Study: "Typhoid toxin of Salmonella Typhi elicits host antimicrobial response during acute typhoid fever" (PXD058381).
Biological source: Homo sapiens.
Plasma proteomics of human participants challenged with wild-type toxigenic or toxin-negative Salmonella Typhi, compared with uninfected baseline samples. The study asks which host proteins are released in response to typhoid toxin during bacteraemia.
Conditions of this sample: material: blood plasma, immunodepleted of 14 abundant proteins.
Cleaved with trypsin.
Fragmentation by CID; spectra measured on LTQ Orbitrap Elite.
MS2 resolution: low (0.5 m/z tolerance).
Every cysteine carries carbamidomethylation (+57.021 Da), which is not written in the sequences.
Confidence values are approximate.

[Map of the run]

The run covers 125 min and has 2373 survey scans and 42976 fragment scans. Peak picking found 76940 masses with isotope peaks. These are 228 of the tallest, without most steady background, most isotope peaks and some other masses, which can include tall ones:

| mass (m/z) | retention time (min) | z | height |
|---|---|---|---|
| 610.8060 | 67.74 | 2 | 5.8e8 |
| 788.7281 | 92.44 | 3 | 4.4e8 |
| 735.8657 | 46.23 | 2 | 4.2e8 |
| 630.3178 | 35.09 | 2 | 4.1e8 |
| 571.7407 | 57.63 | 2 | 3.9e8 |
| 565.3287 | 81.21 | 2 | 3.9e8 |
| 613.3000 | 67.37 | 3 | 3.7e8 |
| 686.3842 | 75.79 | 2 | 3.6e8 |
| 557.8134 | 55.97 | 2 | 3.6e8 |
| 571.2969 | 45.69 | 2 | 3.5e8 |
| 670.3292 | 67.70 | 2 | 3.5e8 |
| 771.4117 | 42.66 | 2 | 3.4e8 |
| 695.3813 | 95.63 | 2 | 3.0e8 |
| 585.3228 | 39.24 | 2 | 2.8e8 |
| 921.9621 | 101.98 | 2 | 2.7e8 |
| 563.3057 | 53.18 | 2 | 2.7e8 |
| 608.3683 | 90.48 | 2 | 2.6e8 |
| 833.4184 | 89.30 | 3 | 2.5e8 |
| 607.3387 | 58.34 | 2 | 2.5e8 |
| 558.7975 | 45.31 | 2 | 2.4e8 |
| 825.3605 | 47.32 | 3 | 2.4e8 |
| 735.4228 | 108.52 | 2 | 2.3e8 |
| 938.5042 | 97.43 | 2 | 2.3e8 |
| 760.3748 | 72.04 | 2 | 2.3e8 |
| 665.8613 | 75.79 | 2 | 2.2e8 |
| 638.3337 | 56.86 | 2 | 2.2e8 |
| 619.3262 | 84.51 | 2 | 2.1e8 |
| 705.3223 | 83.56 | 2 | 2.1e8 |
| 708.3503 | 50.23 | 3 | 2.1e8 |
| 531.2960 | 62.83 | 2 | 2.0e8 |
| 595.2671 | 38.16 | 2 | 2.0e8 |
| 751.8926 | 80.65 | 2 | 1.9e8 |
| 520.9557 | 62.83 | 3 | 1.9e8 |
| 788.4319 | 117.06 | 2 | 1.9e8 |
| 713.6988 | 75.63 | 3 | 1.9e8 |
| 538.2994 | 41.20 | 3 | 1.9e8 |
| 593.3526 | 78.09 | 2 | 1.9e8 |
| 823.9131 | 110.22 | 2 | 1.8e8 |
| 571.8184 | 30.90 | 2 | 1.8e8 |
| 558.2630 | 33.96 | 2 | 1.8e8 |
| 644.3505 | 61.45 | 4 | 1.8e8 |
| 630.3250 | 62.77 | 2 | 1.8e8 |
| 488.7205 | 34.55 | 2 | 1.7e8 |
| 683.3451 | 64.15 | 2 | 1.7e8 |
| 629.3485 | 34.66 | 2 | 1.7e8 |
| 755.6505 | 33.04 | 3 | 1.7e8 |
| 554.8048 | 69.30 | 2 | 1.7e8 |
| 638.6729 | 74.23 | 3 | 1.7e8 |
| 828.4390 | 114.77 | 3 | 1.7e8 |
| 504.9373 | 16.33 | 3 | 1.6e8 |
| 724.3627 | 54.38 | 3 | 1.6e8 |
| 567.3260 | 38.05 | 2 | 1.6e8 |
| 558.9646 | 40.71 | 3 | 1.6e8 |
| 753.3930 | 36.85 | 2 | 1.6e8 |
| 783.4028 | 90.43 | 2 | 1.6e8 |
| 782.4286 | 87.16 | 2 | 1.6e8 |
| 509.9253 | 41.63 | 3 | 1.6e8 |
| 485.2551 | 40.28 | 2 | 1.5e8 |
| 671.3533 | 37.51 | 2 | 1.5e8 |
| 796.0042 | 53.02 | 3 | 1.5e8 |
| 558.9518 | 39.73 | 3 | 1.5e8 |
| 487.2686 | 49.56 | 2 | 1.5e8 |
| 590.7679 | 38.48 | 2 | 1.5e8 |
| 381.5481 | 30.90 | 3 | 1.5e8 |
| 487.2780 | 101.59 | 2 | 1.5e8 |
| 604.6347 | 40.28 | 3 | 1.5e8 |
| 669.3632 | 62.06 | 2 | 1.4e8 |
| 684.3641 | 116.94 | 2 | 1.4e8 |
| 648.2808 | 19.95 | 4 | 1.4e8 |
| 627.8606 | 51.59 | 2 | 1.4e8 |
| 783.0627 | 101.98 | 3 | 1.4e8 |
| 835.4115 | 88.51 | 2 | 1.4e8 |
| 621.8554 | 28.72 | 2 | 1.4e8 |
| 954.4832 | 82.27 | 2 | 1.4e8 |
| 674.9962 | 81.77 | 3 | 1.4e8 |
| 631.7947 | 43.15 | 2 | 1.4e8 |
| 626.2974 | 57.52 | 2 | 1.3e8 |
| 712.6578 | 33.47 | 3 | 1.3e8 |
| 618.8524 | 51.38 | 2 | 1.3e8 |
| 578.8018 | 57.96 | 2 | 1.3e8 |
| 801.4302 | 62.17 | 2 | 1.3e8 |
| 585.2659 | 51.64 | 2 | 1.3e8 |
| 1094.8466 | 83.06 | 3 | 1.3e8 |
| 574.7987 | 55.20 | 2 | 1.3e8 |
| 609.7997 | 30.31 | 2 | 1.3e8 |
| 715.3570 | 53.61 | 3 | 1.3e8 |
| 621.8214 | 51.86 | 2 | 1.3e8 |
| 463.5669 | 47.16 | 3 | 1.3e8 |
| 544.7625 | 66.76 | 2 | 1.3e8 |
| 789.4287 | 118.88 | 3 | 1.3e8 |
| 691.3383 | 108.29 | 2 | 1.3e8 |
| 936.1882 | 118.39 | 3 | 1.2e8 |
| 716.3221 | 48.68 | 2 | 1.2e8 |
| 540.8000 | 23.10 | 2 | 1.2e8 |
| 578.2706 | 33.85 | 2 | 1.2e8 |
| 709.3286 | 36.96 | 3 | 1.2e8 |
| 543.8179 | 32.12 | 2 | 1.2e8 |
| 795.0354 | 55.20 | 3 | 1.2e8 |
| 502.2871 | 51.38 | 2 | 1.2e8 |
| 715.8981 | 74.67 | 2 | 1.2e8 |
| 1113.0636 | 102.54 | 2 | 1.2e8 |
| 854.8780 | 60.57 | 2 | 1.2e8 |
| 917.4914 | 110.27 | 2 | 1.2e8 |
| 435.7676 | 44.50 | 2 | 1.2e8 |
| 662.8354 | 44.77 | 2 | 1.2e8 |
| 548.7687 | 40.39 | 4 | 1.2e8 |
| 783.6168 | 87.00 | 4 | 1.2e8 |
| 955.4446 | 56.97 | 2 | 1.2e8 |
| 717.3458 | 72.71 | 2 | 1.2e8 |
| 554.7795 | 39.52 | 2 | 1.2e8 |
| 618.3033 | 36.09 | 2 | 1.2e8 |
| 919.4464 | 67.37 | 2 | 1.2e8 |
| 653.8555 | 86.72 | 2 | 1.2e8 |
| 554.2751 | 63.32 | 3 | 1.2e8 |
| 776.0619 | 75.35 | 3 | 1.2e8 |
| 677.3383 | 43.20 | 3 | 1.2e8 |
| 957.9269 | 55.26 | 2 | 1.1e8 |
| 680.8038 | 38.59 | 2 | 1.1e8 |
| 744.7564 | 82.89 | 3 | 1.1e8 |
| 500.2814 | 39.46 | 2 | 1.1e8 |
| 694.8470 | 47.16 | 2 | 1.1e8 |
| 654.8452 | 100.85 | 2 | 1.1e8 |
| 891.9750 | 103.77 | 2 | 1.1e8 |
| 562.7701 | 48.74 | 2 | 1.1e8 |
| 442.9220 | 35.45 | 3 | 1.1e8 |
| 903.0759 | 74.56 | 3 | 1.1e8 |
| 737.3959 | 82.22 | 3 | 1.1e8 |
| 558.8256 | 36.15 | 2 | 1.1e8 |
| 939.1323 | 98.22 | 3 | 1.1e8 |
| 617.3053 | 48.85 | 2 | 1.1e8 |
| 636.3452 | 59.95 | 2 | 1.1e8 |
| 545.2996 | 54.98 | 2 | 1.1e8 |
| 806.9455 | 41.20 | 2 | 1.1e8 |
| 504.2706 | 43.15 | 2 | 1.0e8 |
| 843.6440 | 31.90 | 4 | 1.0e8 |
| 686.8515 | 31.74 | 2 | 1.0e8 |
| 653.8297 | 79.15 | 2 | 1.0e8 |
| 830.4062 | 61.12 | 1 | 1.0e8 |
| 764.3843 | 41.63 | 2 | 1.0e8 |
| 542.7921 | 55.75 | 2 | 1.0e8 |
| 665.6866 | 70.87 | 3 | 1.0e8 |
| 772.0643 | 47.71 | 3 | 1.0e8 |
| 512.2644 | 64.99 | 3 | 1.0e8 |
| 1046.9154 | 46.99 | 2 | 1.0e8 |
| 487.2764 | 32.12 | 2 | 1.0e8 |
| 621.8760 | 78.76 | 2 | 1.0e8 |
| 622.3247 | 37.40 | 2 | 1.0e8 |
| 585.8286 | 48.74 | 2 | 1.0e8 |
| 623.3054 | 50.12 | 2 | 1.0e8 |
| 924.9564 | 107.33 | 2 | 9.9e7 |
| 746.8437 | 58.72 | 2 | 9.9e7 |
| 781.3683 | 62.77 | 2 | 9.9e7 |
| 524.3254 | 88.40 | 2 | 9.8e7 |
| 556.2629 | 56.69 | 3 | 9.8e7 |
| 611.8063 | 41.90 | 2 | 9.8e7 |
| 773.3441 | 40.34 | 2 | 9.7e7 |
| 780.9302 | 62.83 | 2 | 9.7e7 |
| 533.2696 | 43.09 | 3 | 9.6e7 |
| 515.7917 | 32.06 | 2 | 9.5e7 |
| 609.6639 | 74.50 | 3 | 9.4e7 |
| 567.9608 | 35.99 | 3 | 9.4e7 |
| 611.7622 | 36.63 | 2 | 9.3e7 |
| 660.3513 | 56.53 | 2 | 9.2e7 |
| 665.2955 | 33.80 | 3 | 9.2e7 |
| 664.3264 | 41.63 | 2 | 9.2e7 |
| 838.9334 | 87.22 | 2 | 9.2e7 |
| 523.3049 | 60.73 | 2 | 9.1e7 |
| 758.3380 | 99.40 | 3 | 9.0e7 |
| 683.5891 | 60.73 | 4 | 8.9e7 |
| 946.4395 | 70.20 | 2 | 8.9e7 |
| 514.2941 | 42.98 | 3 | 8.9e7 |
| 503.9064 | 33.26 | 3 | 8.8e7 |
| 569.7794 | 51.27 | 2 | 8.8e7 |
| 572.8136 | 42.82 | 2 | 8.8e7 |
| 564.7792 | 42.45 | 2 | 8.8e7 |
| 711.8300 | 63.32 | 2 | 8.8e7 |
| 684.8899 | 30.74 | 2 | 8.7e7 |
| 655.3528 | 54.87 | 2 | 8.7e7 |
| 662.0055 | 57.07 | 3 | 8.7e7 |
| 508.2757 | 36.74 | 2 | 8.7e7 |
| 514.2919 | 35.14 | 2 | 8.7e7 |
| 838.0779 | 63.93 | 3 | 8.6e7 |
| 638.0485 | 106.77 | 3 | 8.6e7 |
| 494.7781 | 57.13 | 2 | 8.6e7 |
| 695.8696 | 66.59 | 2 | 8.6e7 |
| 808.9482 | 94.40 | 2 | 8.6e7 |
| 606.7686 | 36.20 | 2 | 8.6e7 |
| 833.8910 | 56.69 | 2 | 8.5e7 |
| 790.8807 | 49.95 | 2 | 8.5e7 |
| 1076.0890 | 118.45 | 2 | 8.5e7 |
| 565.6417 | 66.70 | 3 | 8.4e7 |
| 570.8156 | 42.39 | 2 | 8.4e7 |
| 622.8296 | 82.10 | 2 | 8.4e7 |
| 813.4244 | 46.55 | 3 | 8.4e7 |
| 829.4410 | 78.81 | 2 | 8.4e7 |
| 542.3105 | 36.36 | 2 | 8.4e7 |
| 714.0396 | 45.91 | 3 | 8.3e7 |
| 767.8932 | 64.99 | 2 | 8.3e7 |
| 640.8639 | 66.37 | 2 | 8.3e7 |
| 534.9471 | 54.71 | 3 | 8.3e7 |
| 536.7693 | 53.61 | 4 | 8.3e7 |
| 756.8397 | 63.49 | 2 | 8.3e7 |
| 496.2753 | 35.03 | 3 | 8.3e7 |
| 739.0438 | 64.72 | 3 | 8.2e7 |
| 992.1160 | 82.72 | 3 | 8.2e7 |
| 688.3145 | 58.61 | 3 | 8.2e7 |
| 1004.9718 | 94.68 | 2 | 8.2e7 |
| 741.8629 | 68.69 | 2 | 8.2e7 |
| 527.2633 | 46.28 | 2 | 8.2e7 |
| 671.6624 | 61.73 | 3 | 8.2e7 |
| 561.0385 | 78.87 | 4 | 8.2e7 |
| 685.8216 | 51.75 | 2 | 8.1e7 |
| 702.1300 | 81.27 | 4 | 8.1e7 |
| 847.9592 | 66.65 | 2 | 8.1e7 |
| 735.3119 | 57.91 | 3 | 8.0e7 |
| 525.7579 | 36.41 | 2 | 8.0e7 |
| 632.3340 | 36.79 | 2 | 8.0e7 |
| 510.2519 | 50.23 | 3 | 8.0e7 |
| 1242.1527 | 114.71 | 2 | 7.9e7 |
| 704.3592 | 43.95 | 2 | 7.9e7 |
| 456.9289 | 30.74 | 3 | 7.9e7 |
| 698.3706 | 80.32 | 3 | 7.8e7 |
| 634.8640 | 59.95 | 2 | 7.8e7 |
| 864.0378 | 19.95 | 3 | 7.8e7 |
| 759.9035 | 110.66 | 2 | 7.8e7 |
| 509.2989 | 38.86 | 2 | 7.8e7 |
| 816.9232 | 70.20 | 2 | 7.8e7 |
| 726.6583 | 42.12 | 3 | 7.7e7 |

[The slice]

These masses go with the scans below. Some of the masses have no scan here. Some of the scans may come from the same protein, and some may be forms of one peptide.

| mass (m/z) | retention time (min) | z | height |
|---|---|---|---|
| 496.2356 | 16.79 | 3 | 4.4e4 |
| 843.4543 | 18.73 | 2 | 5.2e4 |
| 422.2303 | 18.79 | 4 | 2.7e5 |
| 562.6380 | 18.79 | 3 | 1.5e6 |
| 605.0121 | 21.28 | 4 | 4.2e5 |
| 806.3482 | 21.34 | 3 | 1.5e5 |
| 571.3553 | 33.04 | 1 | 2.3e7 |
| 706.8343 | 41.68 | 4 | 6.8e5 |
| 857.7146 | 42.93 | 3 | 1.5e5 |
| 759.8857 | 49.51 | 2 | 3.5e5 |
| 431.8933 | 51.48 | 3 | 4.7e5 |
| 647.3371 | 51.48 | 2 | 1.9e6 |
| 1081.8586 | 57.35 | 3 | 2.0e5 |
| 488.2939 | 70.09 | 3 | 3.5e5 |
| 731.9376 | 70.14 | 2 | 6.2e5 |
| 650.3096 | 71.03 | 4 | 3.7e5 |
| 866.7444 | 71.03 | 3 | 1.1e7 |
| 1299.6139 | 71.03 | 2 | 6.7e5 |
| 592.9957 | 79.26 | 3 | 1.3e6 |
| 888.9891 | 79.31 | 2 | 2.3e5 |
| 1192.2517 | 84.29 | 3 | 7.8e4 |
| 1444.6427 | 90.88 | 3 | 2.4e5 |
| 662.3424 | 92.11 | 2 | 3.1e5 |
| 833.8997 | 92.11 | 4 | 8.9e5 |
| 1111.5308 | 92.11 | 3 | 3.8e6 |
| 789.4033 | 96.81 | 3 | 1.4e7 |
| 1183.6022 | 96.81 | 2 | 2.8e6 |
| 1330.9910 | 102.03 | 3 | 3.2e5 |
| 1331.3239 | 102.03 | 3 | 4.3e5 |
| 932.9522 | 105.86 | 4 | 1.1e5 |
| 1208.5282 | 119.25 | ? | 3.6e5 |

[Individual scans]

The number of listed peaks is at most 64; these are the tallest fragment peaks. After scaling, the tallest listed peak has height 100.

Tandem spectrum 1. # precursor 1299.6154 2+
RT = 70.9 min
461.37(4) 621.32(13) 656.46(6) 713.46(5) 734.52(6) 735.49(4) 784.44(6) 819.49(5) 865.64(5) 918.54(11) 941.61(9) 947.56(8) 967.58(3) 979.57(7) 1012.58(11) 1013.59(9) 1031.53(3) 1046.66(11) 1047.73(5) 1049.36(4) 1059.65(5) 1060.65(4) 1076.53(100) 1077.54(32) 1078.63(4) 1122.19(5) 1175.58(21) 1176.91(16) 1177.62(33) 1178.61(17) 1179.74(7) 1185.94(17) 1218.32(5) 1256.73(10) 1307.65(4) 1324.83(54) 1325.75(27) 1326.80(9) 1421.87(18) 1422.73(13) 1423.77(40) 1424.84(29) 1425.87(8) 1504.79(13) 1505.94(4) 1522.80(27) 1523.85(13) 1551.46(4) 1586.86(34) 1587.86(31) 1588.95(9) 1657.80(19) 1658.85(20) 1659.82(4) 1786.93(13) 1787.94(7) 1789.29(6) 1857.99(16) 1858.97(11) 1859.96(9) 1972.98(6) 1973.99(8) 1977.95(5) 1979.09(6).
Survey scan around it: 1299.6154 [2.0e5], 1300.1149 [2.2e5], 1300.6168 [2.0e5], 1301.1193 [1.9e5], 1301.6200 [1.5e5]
Proposed peptide: VEKPTADAEAYVFTPNMICAGGEK - confident, 99%
Protein: Complement C1s subcomponent (C1S, P09871)
Matched peaks:
- y(5), 461.37
- y(6), 621.32
- a(7), 713.46
- y(7), 734.52
- a(8), 784.44
- y(8), 865.64
- b(9), 941.61
- y(9), 979.57
- b(10), 1012.58
- b(10)+i, 1013.59
- y(10)-NH3, 1059.65
- y(10), 1076.53
- y(10)+i, 1077.54
- b(11), 1175.58
- y(11), 1177.62
- y(11)+i, 1178.61
- y(22)(2+), 1185.94
- b(12)-H2O, 1256.73
- y(12)-NH3, 1307.65
- y(12), 1324.83
- y(12)+i, 1325.75
- b(13), 1421.87
- b(13)+i, 1422.73
- y(13), 1423.77
- y(13)+i, 1424.84
- b(14)-H2O, 1504.79
- b(14), 1522.80
- b(14)+i, 1523.85
- y(14), 1586.86
- y(14)+i, 1587.86
- y(15), 1657.80
- y(15)+i, 1658.85
- y(16), 1786.93
- y(16)+i, 1787.94
- y(17), 1857.99
- y(17)+i, 1858.97
- y(18), 1972.98
- y(18)+i, 1973.99
- b(18), 1977.95
- b(18)+i, 1979.09

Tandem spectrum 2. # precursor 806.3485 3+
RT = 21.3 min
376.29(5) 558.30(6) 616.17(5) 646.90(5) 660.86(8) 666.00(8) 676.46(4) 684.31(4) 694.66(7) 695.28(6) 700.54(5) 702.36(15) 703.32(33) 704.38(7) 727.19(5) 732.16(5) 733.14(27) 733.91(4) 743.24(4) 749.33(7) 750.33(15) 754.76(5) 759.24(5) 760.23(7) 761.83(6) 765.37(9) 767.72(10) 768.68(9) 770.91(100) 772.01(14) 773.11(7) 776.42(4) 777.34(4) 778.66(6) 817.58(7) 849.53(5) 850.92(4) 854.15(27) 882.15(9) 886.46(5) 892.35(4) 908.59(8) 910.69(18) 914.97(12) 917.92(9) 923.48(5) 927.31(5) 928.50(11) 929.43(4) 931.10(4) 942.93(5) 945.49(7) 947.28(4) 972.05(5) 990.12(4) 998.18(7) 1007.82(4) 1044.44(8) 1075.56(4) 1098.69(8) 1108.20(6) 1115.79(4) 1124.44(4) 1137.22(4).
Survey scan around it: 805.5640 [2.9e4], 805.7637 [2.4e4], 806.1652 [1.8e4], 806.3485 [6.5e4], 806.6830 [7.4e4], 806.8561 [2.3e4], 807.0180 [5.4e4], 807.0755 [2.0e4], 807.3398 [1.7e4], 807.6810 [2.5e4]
Proposed peptide: GM[Dioxidation]DSCKGDSGGAFAVQDPNDKTK - probable, 85%
Protein: Complement C1s subcomponent (C1S, P09871)
Matched peaks:
- y(3), 376.29
- y(6), 702.36
- y(21)(3+), 733.14
- b(7)-H2O, 750.33
- y(15)(2+), 767.72
- y(17)(2+), 854.15
- y(18)(2+), 917.92
- y(8)-NH3, 928.50
- y(8)-NH3+i, 929.43
- y(8), 945.49
- y(19)(2+), 998.18
- y(9), 1044.44

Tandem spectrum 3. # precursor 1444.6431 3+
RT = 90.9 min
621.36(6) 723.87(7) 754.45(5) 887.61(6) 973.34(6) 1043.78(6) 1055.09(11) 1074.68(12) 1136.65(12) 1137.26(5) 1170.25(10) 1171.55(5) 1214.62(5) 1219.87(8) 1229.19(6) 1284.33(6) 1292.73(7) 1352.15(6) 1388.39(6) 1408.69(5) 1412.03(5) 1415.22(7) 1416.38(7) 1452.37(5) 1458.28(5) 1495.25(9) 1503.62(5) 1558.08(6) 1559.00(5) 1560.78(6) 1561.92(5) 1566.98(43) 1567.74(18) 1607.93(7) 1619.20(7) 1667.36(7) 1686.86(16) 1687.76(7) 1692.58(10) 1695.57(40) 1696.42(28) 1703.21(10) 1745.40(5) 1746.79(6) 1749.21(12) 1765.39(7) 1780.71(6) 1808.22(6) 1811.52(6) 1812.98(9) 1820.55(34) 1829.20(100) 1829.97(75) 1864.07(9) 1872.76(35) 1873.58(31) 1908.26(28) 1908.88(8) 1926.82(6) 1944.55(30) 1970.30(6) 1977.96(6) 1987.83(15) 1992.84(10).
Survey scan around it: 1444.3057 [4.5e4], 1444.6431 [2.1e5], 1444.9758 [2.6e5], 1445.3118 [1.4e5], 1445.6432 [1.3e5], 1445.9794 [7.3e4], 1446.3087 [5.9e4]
Proposed peptide: GISTSAASPAVGTVGMDMDEDDDFSKWN[Deamidated]FYYSPQSSPDKK - unlikely, 30%; alternatively GISTSAASPAVGTVGMDMDEDDDFSKWNFYYSPQSSPDKK at M+1 - unlikely, 10%
Protein: Apolipoprotein B-100 (APOB, P04114), if the peptide is right
Matched peaks for the first candidate:
- y(12)(2+), 723.87
- b(9)-H2O, 754.45
- y(10), 1136.65
- b(25)(2+), 1229.19
- y(21)(2+), 1292.73
- y(26)(2+), 1566.98
- y(28)(2+), 1667.36
- y(29)-H2O(2+), 1686.86
- y(29)(2+), 1695.57
- y(30)(2+), 1745.40
- y(31)(2+), 1780.71
- y(32)-H2O(2+), 1820.55
- y(32)(2+), 1829.20
- y(33)-H2O(2+), 1864.07
- y(33)(2+), 1872.76
- y(34)(2+), 1908.26
- y(36)(2+), 1987.83
- b(21), 1992.84

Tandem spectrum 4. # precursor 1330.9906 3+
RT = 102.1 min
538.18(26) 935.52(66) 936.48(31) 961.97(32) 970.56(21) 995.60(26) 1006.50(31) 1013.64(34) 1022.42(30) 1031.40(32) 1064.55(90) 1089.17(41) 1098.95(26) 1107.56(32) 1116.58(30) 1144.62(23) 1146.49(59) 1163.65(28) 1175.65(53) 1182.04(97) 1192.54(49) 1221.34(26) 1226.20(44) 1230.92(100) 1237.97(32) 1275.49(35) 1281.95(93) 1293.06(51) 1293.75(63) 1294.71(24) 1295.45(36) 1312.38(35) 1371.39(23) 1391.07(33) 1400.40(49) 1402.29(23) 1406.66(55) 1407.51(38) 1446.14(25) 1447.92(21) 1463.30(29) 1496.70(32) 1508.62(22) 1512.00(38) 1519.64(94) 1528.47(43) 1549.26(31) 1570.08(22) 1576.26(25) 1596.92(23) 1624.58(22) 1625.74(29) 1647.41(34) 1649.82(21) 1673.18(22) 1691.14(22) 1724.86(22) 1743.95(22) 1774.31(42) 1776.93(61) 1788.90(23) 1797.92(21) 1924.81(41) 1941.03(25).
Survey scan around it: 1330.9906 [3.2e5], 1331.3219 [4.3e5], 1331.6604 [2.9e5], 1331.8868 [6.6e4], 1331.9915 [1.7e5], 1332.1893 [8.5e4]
Proposed peptide: AASGTTGTYQEWKDKAQNLYQELLTQEGQASFQGLK at M+1 - likely, 80%
Protein: Apolipoprotein B-100 (APOB, P04114), if the peptide is right
Matched peaks:
- y(9), 935.52
- y(9)+i, 936.48
- y(10), 1064.55
- b(20)(2+), 1107.56
- y(11), 1192.54
- b(23)(2+), 1293.06
- y(12), 1293.75
- y(12)+i, 1294.71
- y(13), 1406.66
- y(13)+i, 1407.51
- b(14), 1496.70
- y(14), 1519.64
- b(27)(2+), 1528.47
- b(15), 1624.58
- y(16), 1776.93
- y(34)(2+), 1924.81

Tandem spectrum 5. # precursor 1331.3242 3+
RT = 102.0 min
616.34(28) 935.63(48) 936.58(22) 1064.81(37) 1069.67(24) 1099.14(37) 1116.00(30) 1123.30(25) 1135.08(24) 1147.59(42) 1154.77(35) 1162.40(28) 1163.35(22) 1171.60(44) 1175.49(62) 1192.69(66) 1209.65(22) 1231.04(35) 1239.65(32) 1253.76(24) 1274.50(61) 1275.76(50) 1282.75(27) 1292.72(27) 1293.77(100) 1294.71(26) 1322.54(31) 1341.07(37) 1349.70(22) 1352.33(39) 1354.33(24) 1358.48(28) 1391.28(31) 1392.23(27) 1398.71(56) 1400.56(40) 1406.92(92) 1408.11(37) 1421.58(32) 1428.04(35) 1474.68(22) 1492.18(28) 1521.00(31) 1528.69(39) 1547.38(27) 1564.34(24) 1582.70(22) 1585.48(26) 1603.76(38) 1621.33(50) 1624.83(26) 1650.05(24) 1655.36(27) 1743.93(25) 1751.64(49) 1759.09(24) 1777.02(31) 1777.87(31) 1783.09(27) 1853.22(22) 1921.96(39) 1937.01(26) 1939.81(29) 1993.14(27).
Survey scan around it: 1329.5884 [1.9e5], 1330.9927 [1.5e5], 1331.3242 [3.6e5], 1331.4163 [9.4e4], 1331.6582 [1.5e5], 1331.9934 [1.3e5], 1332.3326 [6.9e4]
Proposed peptide: AASGTTGTYQEWKDKAQNLYQELLTQEGQASFQGLK at M+2 - likely, 70%; alternatively AASGTTGTYQEWKDKAQN[Deamidated]LYQELLTQEGQASFQGLK at M+1 - unlikely, 10%
Protein: Apolipoprotein B-100 (APOB, P04114)
Matched peaks for the first candidate:
- y(9), 935.63
- y(9)+i, 936.58
- y(10), 1064.81
- b(21)(2+), 1171.60
- y(11), 1192.69
- b(12), 1253.76
- b(23)(2+), 1292.72
- y(12), 1293.77
- y(12)+i, 1294.71
- y(13), 1406.92
- y(13)+i, 1408.11
- b(27)(2+), 1528.69
- b(15), 1624.83
- y(30)(2+), 1751.64
- y(16)-H2O, 1759.09
- y(16), 1777.02
- y(16)+i, 1777.87

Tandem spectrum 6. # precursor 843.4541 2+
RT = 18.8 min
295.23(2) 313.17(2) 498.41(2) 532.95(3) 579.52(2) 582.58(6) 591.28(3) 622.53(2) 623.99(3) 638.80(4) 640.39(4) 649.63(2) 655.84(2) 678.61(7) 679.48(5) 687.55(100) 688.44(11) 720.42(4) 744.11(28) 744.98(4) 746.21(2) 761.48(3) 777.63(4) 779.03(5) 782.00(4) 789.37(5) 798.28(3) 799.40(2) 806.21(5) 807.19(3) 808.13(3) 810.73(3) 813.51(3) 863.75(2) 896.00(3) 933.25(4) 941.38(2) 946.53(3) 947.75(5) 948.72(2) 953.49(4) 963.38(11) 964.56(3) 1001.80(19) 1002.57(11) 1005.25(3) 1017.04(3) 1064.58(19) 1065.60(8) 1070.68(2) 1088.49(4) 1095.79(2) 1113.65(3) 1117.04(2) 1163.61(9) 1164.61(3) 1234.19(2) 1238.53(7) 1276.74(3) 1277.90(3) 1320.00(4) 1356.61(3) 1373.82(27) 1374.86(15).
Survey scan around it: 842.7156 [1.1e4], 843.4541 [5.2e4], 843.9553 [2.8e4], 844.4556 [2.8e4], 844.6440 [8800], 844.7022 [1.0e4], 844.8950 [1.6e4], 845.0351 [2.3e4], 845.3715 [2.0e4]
Proposed peptide: AKIPLVTNEECQKR - confident, 99%
Protein: Coagulation factor XI (F11, P03951)
Matched peaks:
- b(3)-H2O, 295.23
- y(8)(2+), 532.95
- y(4), 591.28
- b(6), 622.53
- y(11)(2+), 687.55
- y(5), 720.42
- y(12)(2+), 744.11
- y(7)-NH3, 946.53
- y(7), 963.38
- y(7)+i, 964.56
- y(8), 1064.58
- y(8)+i, 1065.60
- b(10), 1095.79
- y(9), 1163.61
- y(9)+i, 1164.61
- y(10), 1276.74
- y(11), 1373.82
- y(11)+i, 1374.86

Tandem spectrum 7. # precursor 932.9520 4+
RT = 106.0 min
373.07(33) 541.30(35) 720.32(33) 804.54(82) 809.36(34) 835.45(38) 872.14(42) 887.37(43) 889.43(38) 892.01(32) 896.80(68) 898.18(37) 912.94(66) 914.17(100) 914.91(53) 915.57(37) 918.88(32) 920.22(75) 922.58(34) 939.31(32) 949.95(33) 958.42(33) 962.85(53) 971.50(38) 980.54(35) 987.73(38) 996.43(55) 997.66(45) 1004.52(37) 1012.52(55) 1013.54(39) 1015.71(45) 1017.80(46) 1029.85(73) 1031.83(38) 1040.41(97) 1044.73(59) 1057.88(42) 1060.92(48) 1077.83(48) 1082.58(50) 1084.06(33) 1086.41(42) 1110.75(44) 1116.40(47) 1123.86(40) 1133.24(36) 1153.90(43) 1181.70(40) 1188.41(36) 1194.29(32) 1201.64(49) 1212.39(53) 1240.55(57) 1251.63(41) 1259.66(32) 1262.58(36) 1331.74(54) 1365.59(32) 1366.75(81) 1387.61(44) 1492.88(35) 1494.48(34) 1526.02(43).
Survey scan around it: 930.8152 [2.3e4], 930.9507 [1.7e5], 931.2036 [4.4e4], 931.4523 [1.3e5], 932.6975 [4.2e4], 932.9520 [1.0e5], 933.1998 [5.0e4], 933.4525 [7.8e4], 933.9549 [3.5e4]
Proposed peptide: unassigned

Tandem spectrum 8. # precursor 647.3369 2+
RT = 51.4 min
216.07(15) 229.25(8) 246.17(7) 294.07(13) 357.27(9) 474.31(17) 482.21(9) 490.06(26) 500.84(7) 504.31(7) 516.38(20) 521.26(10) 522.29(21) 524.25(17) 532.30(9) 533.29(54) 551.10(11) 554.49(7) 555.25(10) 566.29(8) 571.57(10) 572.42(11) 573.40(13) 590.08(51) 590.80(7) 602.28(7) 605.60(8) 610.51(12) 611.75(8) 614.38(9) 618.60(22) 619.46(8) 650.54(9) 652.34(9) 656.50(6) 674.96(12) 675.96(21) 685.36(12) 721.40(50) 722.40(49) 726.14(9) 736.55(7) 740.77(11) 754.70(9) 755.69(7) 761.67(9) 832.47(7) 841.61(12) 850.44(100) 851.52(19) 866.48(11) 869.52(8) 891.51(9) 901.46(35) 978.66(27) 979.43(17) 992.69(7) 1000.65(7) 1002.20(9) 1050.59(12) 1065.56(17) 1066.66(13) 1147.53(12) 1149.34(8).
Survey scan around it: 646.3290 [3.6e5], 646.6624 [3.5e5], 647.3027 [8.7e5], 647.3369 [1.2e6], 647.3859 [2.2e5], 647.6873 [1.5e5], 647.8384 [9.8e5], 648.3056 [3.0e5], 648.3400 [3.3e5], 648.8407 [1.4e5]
Proposed peptide: DLSKEAQEVFK - confident, 99%
Protein: Apolipoprotein B-100 (APOB, P04114)
Matched peaks:
- b(2), 229.25
- y(2), 294.07
- y(8)(2+), 490.06
- b(9)(2+), 500.84
- y(4)-H2O, 504.31
- y(4), 522.29
- y(9)(2+), 533.29
- b(5)-H2O, 555.25
- b(5), 573.40
- y(10)(2+), 590.08
- y(6), 721.40
- y(7)-H2O, 832.47
- y(7), 850.44
- y(7)+i, 851.52
- b(8), 901.46
- y(8), 978.66
- b(9), 1000.65
- y(9), 1065.56
- y(9)+i, 1066.66
- b(10), 1147.53

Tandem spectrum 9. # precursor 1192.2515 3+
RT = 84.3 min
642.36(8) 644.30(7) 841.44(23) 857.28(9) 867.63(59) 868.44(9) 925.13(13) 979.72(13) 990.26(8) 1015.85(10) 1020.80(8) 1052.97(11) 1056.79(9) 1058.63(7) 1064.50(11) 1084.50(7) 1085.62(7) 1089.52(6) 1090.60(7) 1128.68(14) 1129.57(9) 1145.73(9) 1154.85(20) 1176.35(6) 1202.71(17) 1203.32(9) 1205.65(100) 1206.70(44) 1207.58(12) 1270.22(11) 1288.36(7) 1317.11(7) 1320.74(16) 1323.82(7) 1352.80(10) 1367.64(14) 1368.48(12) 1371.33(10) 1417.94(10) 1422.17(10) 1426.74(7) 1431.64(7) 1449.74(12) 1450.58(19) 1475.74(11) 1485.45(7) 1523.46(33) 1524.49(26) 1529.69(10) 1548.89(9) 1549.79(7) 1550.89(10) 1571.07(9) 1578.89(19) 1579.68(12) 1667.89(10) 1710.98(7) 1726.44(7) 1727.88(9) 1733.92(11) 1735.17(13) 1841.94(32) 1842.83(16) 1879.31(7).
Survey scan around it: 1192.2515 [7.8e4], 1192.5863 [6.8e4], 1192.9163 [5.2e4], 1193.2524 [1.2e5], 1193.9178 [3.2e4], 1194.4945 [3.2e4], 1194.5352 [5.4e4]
Proposed peptide: LKCQPVDCGIPESIEN[Deamidated]GKVEDPESTLFGSVIR - possible, 40%
Protein: Complement C1s subcomponent (C1S, P09871), if the peptide is right
Matched peaks:
- b(7), 841.44
- y(16)(2+), 867.63
- y(17)(2+), 925.13
- y(9), 979.72
- b(27)(3+) or y(28)(3+), 1015.85
- y(20)(2+), 1089.52
- y(10)-H2O, 1090.60
- y(22)(2+), 1202.71
- y(11), 1205.65
- y(11)+i, 1206.70
- y(12), 1320.74
- y(25)(2+), 1367.64
- y(13), 1449.74
- y(28)(2+), 1523.46
- y(14), 1548.89
- y(14)+i, 1549.79
- y(16), 1733.92
- b(16), 1841.94
- b(16)+i, 1842.83

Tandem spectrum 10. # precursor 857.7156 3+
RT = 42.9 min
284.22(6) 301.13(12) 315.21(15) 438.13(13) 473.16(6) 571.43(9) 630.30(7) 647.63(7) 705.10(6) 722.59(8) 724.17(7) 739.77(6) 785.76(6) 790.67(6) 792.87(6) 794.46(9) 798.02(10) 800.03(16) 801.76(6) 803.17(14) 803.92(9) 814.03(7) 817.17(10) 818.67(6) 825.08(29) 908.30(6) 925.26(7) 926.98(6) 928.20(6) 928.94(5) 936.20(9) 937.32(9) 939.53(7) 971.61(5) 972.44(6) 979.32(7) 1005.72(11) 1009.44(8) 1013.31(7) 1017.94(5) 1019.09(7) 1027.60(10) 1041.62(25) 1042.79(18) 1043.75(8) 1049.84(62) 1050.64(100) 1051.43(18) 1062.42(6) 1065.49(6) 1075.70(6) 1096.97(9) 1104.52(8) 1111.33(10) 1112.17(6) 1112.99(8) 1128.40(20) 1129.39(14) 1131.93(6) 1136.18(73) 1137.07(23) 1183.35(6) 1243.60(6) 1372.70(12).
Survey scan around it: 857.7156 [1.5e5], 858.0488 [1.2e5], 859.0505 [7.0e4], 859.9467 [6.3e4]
Proposed peptide: YHGDPM[Oxidation]PCPKEDTPNSVWEPAK - probable, 90%
Protein: Complement C1s subcomponent (C1S, P09871)
Matched peaks:
- b(2), 301.13
- y(3), 315.21
- b(4), 473.16
- y(5), 630.30
- b(12)(2+), 722.59
- b(17)(2+), 971.61
- y(9)-H2O, 1009.44
- y(9), 1027.60
- y(18)(2+), 1049.84
- y(10), 1128.40
- y(10)+i, 1129.39
- y(20)(2+), 1136.18
- y(11), 1243.60
- y(12), 1372.70

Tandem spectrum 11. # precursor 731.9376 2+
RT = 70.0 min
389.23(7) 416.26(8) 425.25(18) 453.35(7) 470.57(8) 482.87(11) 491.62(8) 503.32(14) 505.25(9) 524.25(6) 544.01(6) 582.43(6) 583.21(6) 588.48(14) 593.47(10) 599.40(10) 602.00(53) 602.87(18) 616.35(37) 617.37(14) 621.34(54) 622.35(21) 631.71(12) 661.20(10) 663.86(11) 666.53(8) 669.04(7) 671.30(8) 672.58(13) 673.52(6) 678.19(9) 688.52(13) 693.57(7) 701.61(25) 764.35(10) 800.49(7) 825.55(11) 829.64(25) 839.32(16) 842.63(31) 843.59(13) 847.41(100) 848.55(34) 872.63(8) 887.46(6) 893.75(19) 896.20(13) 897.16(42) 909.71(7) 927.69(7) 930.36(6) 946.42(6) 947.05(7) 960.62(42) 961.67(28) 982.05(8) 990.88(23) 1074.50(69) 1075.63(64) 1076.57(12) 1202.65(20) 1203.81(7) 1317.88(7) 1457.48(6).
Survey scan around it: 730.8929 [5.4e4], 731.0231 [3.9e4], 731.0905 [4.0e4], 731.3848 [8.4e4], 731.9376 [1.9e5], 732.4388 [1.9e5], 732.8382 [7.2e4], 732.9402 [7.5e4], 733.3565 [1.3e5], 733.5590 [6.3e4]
Proposed peptide: FLKNIILPVYDK - confident, 99%
Protein: Apolipoprotein B-100 (APOB, P04114)
Matched peaks:
- b(3), 389.23
- y(3), 425.25
- b(4), 503.32
- y(4), 524.25
- a(5), 588.48
- b(5)-NH3, 599.40
- y(10)(2+), 602.00
- b(5), 616.35
- b(5)+i, 617.37
- y(5), 621.34
- y(5)+i, 622.35
- b(7)-NH3, 825.55
- b(7), 842.63
- b(7)+i, 843.59
- y(7), 847.41
- y(7)+i, 848.55
- y(8), 960.62
- y(8)+i, 961.67
- y(9), 1074.50
- y(10), 1202.65
- y(10)+i, 1203.81

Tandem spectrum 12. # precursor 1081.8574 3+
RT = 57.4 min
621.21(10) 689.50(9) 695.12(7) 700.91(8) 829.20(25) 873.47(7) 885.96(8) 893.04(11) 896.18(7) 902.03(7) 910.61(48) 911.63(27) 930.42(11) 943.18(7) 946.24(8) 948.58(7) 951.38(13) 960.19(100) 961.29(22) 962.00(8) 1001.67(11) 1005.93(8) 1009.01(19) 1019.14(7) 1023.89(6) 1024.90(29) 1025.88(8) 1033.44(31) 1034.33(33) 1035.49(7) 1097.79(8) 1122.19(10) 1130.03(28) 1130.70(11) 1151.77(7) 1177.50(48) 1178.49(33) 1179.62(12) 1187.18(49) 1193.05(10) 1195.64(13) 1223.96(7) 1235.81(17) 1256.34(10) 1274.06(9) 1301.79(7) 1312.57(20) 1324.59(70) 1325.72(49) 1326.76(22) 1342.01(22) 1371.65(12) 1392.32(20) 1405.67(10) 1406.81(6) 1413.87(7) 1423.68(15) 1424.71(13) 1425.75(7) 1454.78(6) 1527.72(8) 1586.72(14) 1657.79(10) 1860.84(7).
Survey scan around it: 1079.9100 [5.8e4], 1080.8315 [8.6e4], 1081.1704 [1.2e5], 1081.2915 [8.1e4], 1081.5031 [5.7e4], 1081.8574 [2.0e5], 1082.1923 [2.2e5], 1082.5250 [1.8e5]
Proposed peptide: CKEVKVEKPTADAEAYVFTPNMICAGGEK at M+1 - probable, 90%
Protein: Complement C1s subcomponent (C1S, P09871)
Matched peaks:
- y(6), 621.21
- b(18)(3+), 689.50
- b(15)(2+) or y(15)(2+), 829.20
- b(7), 873.47
- b(16)(2+), 910.61
- b(17)(2+), 960.19
- b(8), 1001.67
- b(18)-H2O(2+) or b(18)-NH3(2+), 1024.90
- b(18)(2+), 1033.44
- y(11), 1177.50
- y(11)+i, 1178.49
- y(12), 1324.59
- y(12)+i, 1325.72
- y(13)-H2O, 1405.67
- y(13)-H2O+i, 1406.81
- y(13), 1423.68
- y(13)+i, 1424.71
- y(14), 1586.72
- y(15), 1657.79

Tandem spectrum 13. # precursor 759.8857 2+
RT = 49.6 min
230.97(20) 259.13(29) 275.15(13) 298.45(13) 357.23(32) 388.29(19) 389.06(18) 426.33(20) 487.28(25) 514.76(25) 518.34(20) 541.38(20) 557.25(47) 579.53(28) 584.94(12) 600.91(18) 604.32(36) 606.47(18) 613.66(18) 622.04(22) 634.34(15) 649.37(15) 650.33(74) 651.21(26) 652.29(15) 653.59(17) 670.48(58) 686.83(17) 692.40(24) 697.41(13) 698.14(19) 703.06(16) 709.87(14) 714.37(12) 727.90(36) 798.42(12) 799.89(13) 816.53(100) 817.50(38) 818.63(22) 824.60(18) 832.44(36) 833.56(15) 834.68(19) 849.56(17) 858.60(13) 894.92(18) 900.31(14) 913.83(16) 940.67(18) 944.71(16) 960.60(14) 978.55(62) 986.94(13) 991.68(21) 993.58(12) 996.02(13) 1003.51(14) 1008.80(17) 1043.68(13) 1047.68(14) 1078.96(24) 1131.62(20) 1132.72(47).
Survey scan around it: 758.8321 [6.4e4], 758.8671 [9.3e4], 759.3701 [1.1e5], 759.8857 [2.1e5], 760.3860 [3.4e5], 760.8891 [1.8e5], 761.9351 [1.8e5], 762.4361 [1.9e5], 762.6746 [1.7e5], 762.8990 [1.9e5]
Proposed peptide: CPVKQDSVESQLK at M+1 - likely, 75%
Protein: EEIG family member 2 (EEIG2, Q5T8I3), if the peptide is right
Matched peaks:
- b(3), 357.23
- y(3), 388.29
- y(5), 604.32
- b(7)-NH3, 798.42
- b(9), 1043.68

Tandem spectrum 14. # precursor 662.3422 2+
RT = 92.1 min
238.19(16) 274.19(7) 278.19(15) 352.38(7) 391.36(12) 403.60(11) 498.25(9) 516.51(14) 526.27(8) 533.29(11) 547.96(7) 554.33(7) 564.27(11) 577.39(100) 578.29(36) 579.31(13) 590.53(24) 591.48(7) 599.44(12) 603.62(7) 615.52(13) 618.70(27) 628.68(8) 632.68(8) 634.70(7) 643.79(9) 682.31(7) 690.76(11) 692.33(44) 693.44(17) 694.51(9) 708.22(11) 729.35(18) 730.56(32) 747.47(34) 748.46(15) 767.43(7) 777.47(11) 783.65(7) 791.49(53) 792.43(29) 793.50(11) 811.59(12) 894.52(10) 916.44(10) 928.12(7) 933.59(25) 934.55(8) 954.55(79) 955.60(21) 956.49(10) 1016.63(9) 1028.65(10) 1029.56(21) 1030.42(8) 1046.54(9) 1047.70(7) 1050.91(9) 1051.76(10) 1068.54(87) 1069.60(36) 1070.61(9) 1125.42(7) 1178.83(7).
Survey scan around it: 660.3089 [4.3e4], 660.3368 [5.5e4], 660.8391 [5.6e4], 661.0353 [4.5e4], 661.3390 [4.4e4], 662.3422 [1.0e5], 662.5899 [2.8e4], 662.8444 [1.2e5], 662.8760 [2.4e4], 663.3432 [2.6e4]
Proposed peptide: [Formyl]-VKNYVDWIMK - likely, 70%; alternatively VK[Formyl]NYVDWIMK - unlikely, 20%
Protein: Complement C1s subcomponent (C1S, P09871)
Matched peaks for the first candidate:
- b(2)-H2O, 238.19
- y(2), 278.19
- b(3)-H2O, 352.38
- y(3), 391.36
- b(4), 533.29
- y(4), 577.39
- y(4)+i, 578.29
- y(5), 692.33
- y(5)+i, 693.44
- b(6)-H2O, 729.35
- b(6), 747.47
- b(6)+i, 748.46
- y(6), 791.49
- y(6)+i, 792.43
- b(7)-NH3, 916.44
- b(7), 933.59
- b(7)+i, 934.55
- y(7), 954.55
- y(7)+i, 955.60
- b(8)-H2O, 1028.65
- b(8)-NH3, 1029.56
- b(8)-NH3+i, 1030.42
- b(8), 1046.54
- b(8)+i, 1047.70
- y(8), 1068.54
- y(8)+i, 1069.60

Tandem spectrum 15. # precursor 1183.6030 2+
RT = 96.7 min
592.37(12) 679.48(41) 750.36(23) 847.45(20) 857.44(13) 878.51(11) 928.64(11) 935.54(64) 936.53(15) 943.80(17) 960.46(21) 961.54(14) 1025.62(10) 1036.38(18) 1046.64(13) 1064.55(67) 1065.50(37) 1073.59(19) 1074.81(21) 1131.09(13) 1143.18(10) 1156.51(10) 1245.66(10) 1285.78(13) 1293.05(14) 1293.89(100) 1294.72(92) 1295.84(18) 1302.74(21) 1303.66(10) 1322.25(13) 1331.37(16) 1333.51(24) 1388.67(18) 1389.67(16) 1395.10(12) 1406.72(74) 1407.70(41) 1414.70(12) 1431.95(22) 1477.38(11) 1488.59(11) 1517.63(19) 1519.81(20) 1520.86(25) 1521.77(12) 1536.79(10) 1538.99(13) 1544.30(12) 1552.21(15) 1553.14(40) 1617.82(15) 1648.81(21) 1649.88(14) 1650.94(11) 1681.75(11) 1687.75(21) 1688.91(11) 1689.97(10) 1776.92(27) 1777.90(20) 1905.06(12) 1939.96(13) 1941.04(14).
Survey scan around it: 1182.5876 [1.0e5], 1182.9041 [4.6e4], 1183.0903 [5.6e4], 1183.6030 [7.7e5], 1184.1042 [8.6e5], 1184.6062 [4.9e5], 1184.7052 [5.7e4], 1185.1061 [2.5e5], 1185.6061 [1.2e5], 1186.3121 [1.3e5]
Proposed peptide: AQNLYQELLTQEGQASFQGLK - confident, 99%
Protein: Apolipoprotein B-100 (APOB, P04114)
Matched peaks:
- y(5), 592.37
- y(6), 679.48
- y(7), 750.36
- b(7), 847.45
- y(8), 878.51
- y(9), 935.54
- y(9)+i, 936.53
- b(8), 960.46
- b(8)+i, 961.54
- y(10), 1064.55
- y(10)+i, 1065.50
- b(9), 1073.59
- b(10)-H2O, 1156.51
- y(12), 1293.89
- y(12)+i, 1294.72
- b(11), 1302.74
- b(11)+i, 1303.66
- y(13), 1406.72
- y(13)+i, 1407.70
- b(12)-NH3, 1414.70
- b(13), 1488.59
- y(14), 1519.81
- y(15), 1648.81
- y(15)+i, 1649.88
- b(15), 1687.75
- b(15)+i, 1688.91
- y(16), 1776.92
- y(16)+i, 1777.90
- y(17), 1939.96
- y(17)+i, 1941.04

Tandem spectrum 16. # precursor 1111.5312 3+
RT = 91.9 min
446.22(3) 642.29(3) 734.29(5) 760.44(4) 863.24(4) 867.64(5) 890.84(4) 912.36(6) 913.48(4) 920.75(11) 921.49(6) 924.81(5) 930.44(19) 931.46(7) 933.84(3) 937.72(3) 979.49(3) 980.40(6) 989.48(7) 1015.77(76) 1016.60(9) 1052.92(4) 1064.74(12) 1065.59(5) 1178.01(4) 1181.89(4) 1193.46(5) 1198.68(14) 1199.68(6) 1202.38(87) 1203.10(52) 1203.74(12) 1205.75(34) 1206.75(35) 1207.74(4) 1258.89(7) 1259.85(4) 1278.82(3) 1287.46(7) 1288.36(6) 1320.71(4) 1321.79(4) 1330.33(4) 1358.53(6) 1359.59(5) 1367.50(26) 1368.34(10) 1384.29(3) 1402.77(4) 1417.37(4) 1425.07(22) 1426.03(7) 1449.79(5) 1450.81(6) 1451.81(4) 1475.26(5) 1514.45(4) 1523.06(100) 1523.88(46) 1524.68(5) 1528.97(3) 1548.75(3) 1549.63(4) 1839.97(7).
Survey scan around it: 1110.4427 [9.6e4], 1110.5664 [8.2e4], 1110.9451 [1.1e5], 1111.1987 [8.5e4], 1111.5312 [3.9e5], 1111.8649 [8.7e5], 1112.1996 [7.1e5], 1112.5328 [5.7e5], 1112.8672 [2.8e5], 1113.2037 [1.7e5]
Proposed peptide: CQPVDCGIPESIENGKVEDPESTLFGSVIR - probable, 90%
Protein: Complement C1s subcomponent (C1S, P09871)
Matched peaks:
- b(6), 760.44
- y(16)(2+), 867.64
- b(8)-H2O, 912.36
- b(8)-H2O+i, 913.48
- y(17)(2+), 924.81
- b(8), 930.44
- b(8)+i, 931.46
- y(9), 979.49
- y(28)(3+), 1015.77
- b(19)(2+), 1064.74
- y(22)(2+), 1202.38
- y(11), 1205.75
- y(23)(2+), 1258.89
- y(24)(2+), 1287.46
- y(12), 1320.71
- y(12)+i, 1321.79
- y(25)(2+), 1367.50
- y(26)(2+), 1425.07
- y(13), 1449.79
- y(28)(2+) or b(28)(2+), 1523.06
- y(14), 1548.75
- y(14)+i, 1549.63

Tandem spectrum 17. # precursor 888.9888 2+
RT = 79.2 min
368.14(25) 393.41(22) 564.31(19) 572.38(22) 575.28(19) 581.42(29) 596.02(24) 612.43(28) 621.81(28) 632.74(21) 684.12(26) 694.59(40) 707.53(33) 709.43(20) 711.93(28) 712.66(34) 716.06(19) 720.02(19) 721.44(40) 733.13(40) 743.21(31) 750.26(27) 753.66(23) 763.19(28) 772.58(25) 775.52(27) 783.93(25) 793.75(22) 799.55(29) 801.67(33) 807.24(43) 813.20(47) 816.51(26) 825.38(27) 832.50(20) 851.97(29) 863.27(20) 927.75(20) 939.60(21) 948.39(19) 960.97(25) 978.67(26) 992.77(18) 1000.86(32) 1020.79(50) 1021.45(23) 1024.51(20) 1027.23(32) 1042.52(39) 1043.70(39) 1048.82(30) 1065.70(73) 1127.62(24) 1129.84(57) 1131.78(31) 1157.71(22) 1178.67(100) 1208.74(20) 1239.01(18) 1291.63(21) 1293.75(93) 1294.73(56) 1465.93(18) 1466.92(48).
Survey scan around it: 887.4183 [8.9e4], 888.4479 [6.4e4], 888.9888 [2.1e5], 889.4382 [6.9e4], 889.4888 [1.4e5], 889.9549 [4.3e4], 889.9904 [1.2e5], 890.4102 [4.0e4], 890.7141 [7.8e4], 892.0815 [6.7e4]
Relative to scan 8, this peptide measures about 483.30 Da heavier. Shared peaks include that scan's y(6), y(8) and y(9). Moved by the same mass: that scan's b(2) to 712.66 (b(6) here).
Proposed peptide: ELLKDLSKEAQEVFK - confident, 99%
Protein: Apolipoprotein B-100 (APOB, P04114)
Matched peaks:
- y(3), 393.41
- b(5)-H2O, 581.42
- b(6), 712.66
- y(6), 721.44
- b(7), 799.55
- y(7)-H2O, 832.50
- b(8), 927.75
- y(8), 978.67
- y(9), 1065.70
- b(10), 1127.62
- y(10), 1178.67
- y(11), 1293.75
- y(11)+i, 1294.73
- b(13)-H2O, 1465.93

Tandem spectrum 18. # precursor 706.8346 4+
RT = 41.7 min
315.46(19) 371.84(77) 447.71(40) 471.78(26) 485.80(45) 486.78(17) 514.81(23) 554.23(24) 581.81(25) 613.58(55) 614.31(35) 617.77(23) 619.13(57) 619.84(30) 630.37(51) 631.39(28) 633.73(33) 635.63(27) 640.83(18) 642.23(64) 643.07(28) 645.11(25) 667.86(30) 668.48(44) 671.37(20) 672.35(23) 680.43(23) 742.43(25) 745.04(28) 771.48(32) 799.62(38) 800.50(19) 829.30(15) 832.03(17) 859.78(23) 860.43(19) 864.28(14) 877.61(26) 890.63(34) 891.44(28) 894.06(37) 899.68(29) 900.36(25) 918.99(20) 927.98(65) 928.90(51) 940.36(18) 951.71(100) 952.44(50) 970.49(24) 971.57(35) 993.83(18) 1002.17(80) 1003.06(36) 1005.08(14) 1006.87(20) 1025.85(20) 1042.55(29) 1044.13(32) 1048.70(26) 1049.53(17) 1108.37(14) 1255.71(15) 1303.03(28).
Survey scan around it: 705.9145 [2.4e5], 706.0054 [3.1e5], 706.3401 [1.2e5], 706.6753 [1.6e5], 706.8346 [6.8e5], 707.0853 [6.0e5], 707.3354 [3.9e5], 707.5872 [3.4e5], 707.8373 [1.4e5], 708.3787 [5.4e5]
Proposed peptide: LRYHGDPMPCPKEDTPNSVWEPAK - probable, 90%
Protein: Complement C1s subcomponent (C1S, P09871)
Matched peaks:
- b(6)(2+), 371.84
- b(8)(2+), 485.80
- b(10)(2+), 614.31
- y(16)(3+), 619.13
- y(5), 630.37
- y(5)+i, 631.39
- b(6), 742.43
- y(14)(2+), 799.62
- b(15)-H2O(2+), 890.63
- b(15)(2+), 899.68
- y(16)(2+), 927.98
- b(8)-H2O, 952.44
- b(8), 970.49
- y(17)(2+), 993.83
- b(17)(2+), 1005.08
- b(18)(2+), 1048.70
- b(21)(2+), 1255.71

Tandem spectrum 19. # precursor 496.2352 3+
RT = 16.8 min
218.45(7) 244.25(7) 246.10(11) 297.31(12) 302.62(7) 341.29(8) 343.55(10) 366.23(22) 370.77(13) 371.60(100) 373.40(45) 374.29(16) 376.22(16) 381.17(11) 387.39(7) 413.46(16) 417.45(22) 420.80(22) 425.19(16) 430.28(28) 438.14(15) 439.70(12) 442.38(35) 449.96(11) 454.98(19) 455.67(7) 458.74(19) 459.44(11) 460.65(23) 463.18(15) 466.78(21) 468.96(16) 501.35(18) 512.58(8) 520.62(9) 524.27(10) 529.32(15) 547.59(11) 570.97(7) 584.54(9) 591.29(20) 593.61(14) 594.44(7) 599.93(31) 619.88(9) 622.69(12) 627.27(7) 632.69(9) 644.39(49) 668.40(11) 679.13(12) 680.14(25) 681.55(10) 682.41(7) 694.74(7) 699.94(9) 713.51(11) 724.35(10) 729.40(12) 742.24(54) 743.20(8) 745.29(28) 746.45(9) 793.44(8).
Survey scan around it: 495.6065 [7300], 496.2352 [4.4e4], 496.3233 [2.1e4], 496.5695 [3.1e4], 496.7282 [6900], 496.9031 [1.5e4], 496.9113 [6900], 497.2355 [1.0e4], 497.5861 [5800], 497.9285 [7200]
Proposed peptide: LRYHGDPM[Oxidation]PCPK - probable, 90%
Protein: Complement C1s subcomponent (C1S, P09871)
Matched peaks:
- y(2), 244.25
- b(6)(2+), 371.60
- y(6)(2+), 373.40
- y(8)(2+), 459.44
- y(4), 501.35
- b(5), 627.27
- b(6), 742.24
- b(6)+i, 743.20
- y(6), 745.29
- y(6)+i, 746.45

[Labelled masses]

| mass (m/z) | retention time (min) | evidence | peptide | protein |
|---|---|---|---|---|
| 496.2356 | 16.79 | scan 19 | LRYHGDPM[Oxidation]PCPK | C1S |
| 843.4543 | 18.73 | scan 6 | AKIPLVTNEECQKR | F11 |
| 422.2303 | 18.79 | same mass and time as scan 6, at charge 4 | AKIPLVTNEECQKR | F11 |
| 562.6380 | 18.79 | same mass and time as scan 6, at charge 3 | AKIPLVTNEECQKR | F11 |
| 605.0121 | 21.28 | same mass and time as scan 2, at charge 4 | GM[Dioxidation]DSCKGDSGGAFAVQDPNDKTK | C1S |
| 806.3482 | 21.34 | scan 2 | GM[Dioxidation]DSCKGDSGGAFAVQDPNDKTK | C1S |
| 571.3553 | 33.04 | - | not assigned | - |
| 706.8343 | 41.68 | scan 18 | LRYHGDPMPCPKEDTPNSVWEPAK | C1S |
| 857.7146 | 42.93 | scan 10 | YHGDPM[Oxidation]PCPKEDTPNSVWEPAK | C1S |
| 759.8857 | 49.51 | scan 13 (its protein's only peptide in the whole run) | CPVKQDSVESQLK at M+1 (uncertain) | EEIG2, if the peptide is right (rests on one peptide) |
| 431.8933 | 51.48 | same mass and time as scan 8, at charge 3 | DLSKEAQEVFK | APOB |
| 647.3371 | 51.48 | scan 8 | DLSKEAQEVFK | APOB |
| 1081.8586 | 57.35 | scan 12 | CKEVKVEKPTADAEAYVFTPNMICAGGEK at M+1 | C1S |
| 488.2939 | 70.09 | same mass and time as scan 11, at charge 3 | FLKNIILPVYDK | APOB |
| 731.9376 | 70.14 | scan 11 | FLKNIILPVYDK | APOB |
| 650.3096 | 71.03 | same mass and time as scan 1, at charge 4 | VEKPTADAEAYVFTPNMICAGGEK | C1S |
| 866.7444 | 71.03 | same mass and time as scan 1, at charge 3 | VEKPTADAEAYVFTPNMICAGGEK | C1S |
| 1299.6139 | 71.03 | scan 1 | VEKPTADAEAYVFTPNMICAGGEK | C1S |
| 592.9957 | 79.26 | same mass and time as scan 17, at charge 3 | ELLKDLSKEAQEVFK | APOB |
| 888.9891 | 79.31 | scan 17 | ELLKDLSKEAQEVFK | APOB |
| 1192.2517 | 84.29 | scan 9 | LKCQPVDCGIPESIEN[Deamidated]GKVEDPESTLFGSVIR (only a guess) | C1S, if the peptide is right |
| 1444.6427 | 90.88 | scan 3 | GISTSAASPAVGTVGMDMDEDDDFSKWN[Deamidated]FYYSPQSSPDKK (only a guess) | APOB, if the peptide is right |
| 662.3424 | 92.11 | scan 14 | [Formyl]-VKNYVDWIMK (site uncertain) | C1S |
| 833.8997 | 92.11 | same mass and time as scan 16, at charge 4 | CQPVDCGIPESIENGKVEDPESTLFGSVIR | C1S |
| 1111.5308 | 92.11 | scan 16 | CQPVDCGIPESIENGKVEDPESTLFGSVIR | C1S |
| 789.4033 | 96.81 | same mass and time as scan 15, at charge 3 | AQNLYQELLTQEGQASFQGLK | APOB |
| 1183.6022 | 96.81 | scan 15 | AQNLYQELLTQEGQASFQGLK | APOB |
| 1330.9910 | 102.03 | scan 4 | AASGTTGTYQEWKDKAQNLYQELLTQEGQASFQGLK at M+1 (uncertain) | APOB, if the peptide is right |
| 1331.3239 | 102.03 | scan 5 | AASGTTGTYQEWKDKAQNLYQELLTQEGQASFQGLK at M+2 (uncertain) | APOB |
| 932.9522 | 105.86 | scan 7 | not assigned | - |
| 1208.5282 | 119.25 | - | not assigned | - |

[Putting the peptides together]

- Scans 1, 2, 10, 12, 14, 16, 18 and 19: 8 peptides of Complement C1s subcomponent (C1S, P09871). These scans cover residues 285-308, 354-383, 595-646 and 668-677 of its 688 residues. Scan 9 may belong here too.
- Scans 5, 8, 11, 15 and 17: 5 peptides of Apolipoprotein B-100 (APOB, P04114). These scans cover residues 3671-3682, 4133-4168 and 4271-4285 of its 4563 residues. Scans 3 and 4 may belong here too.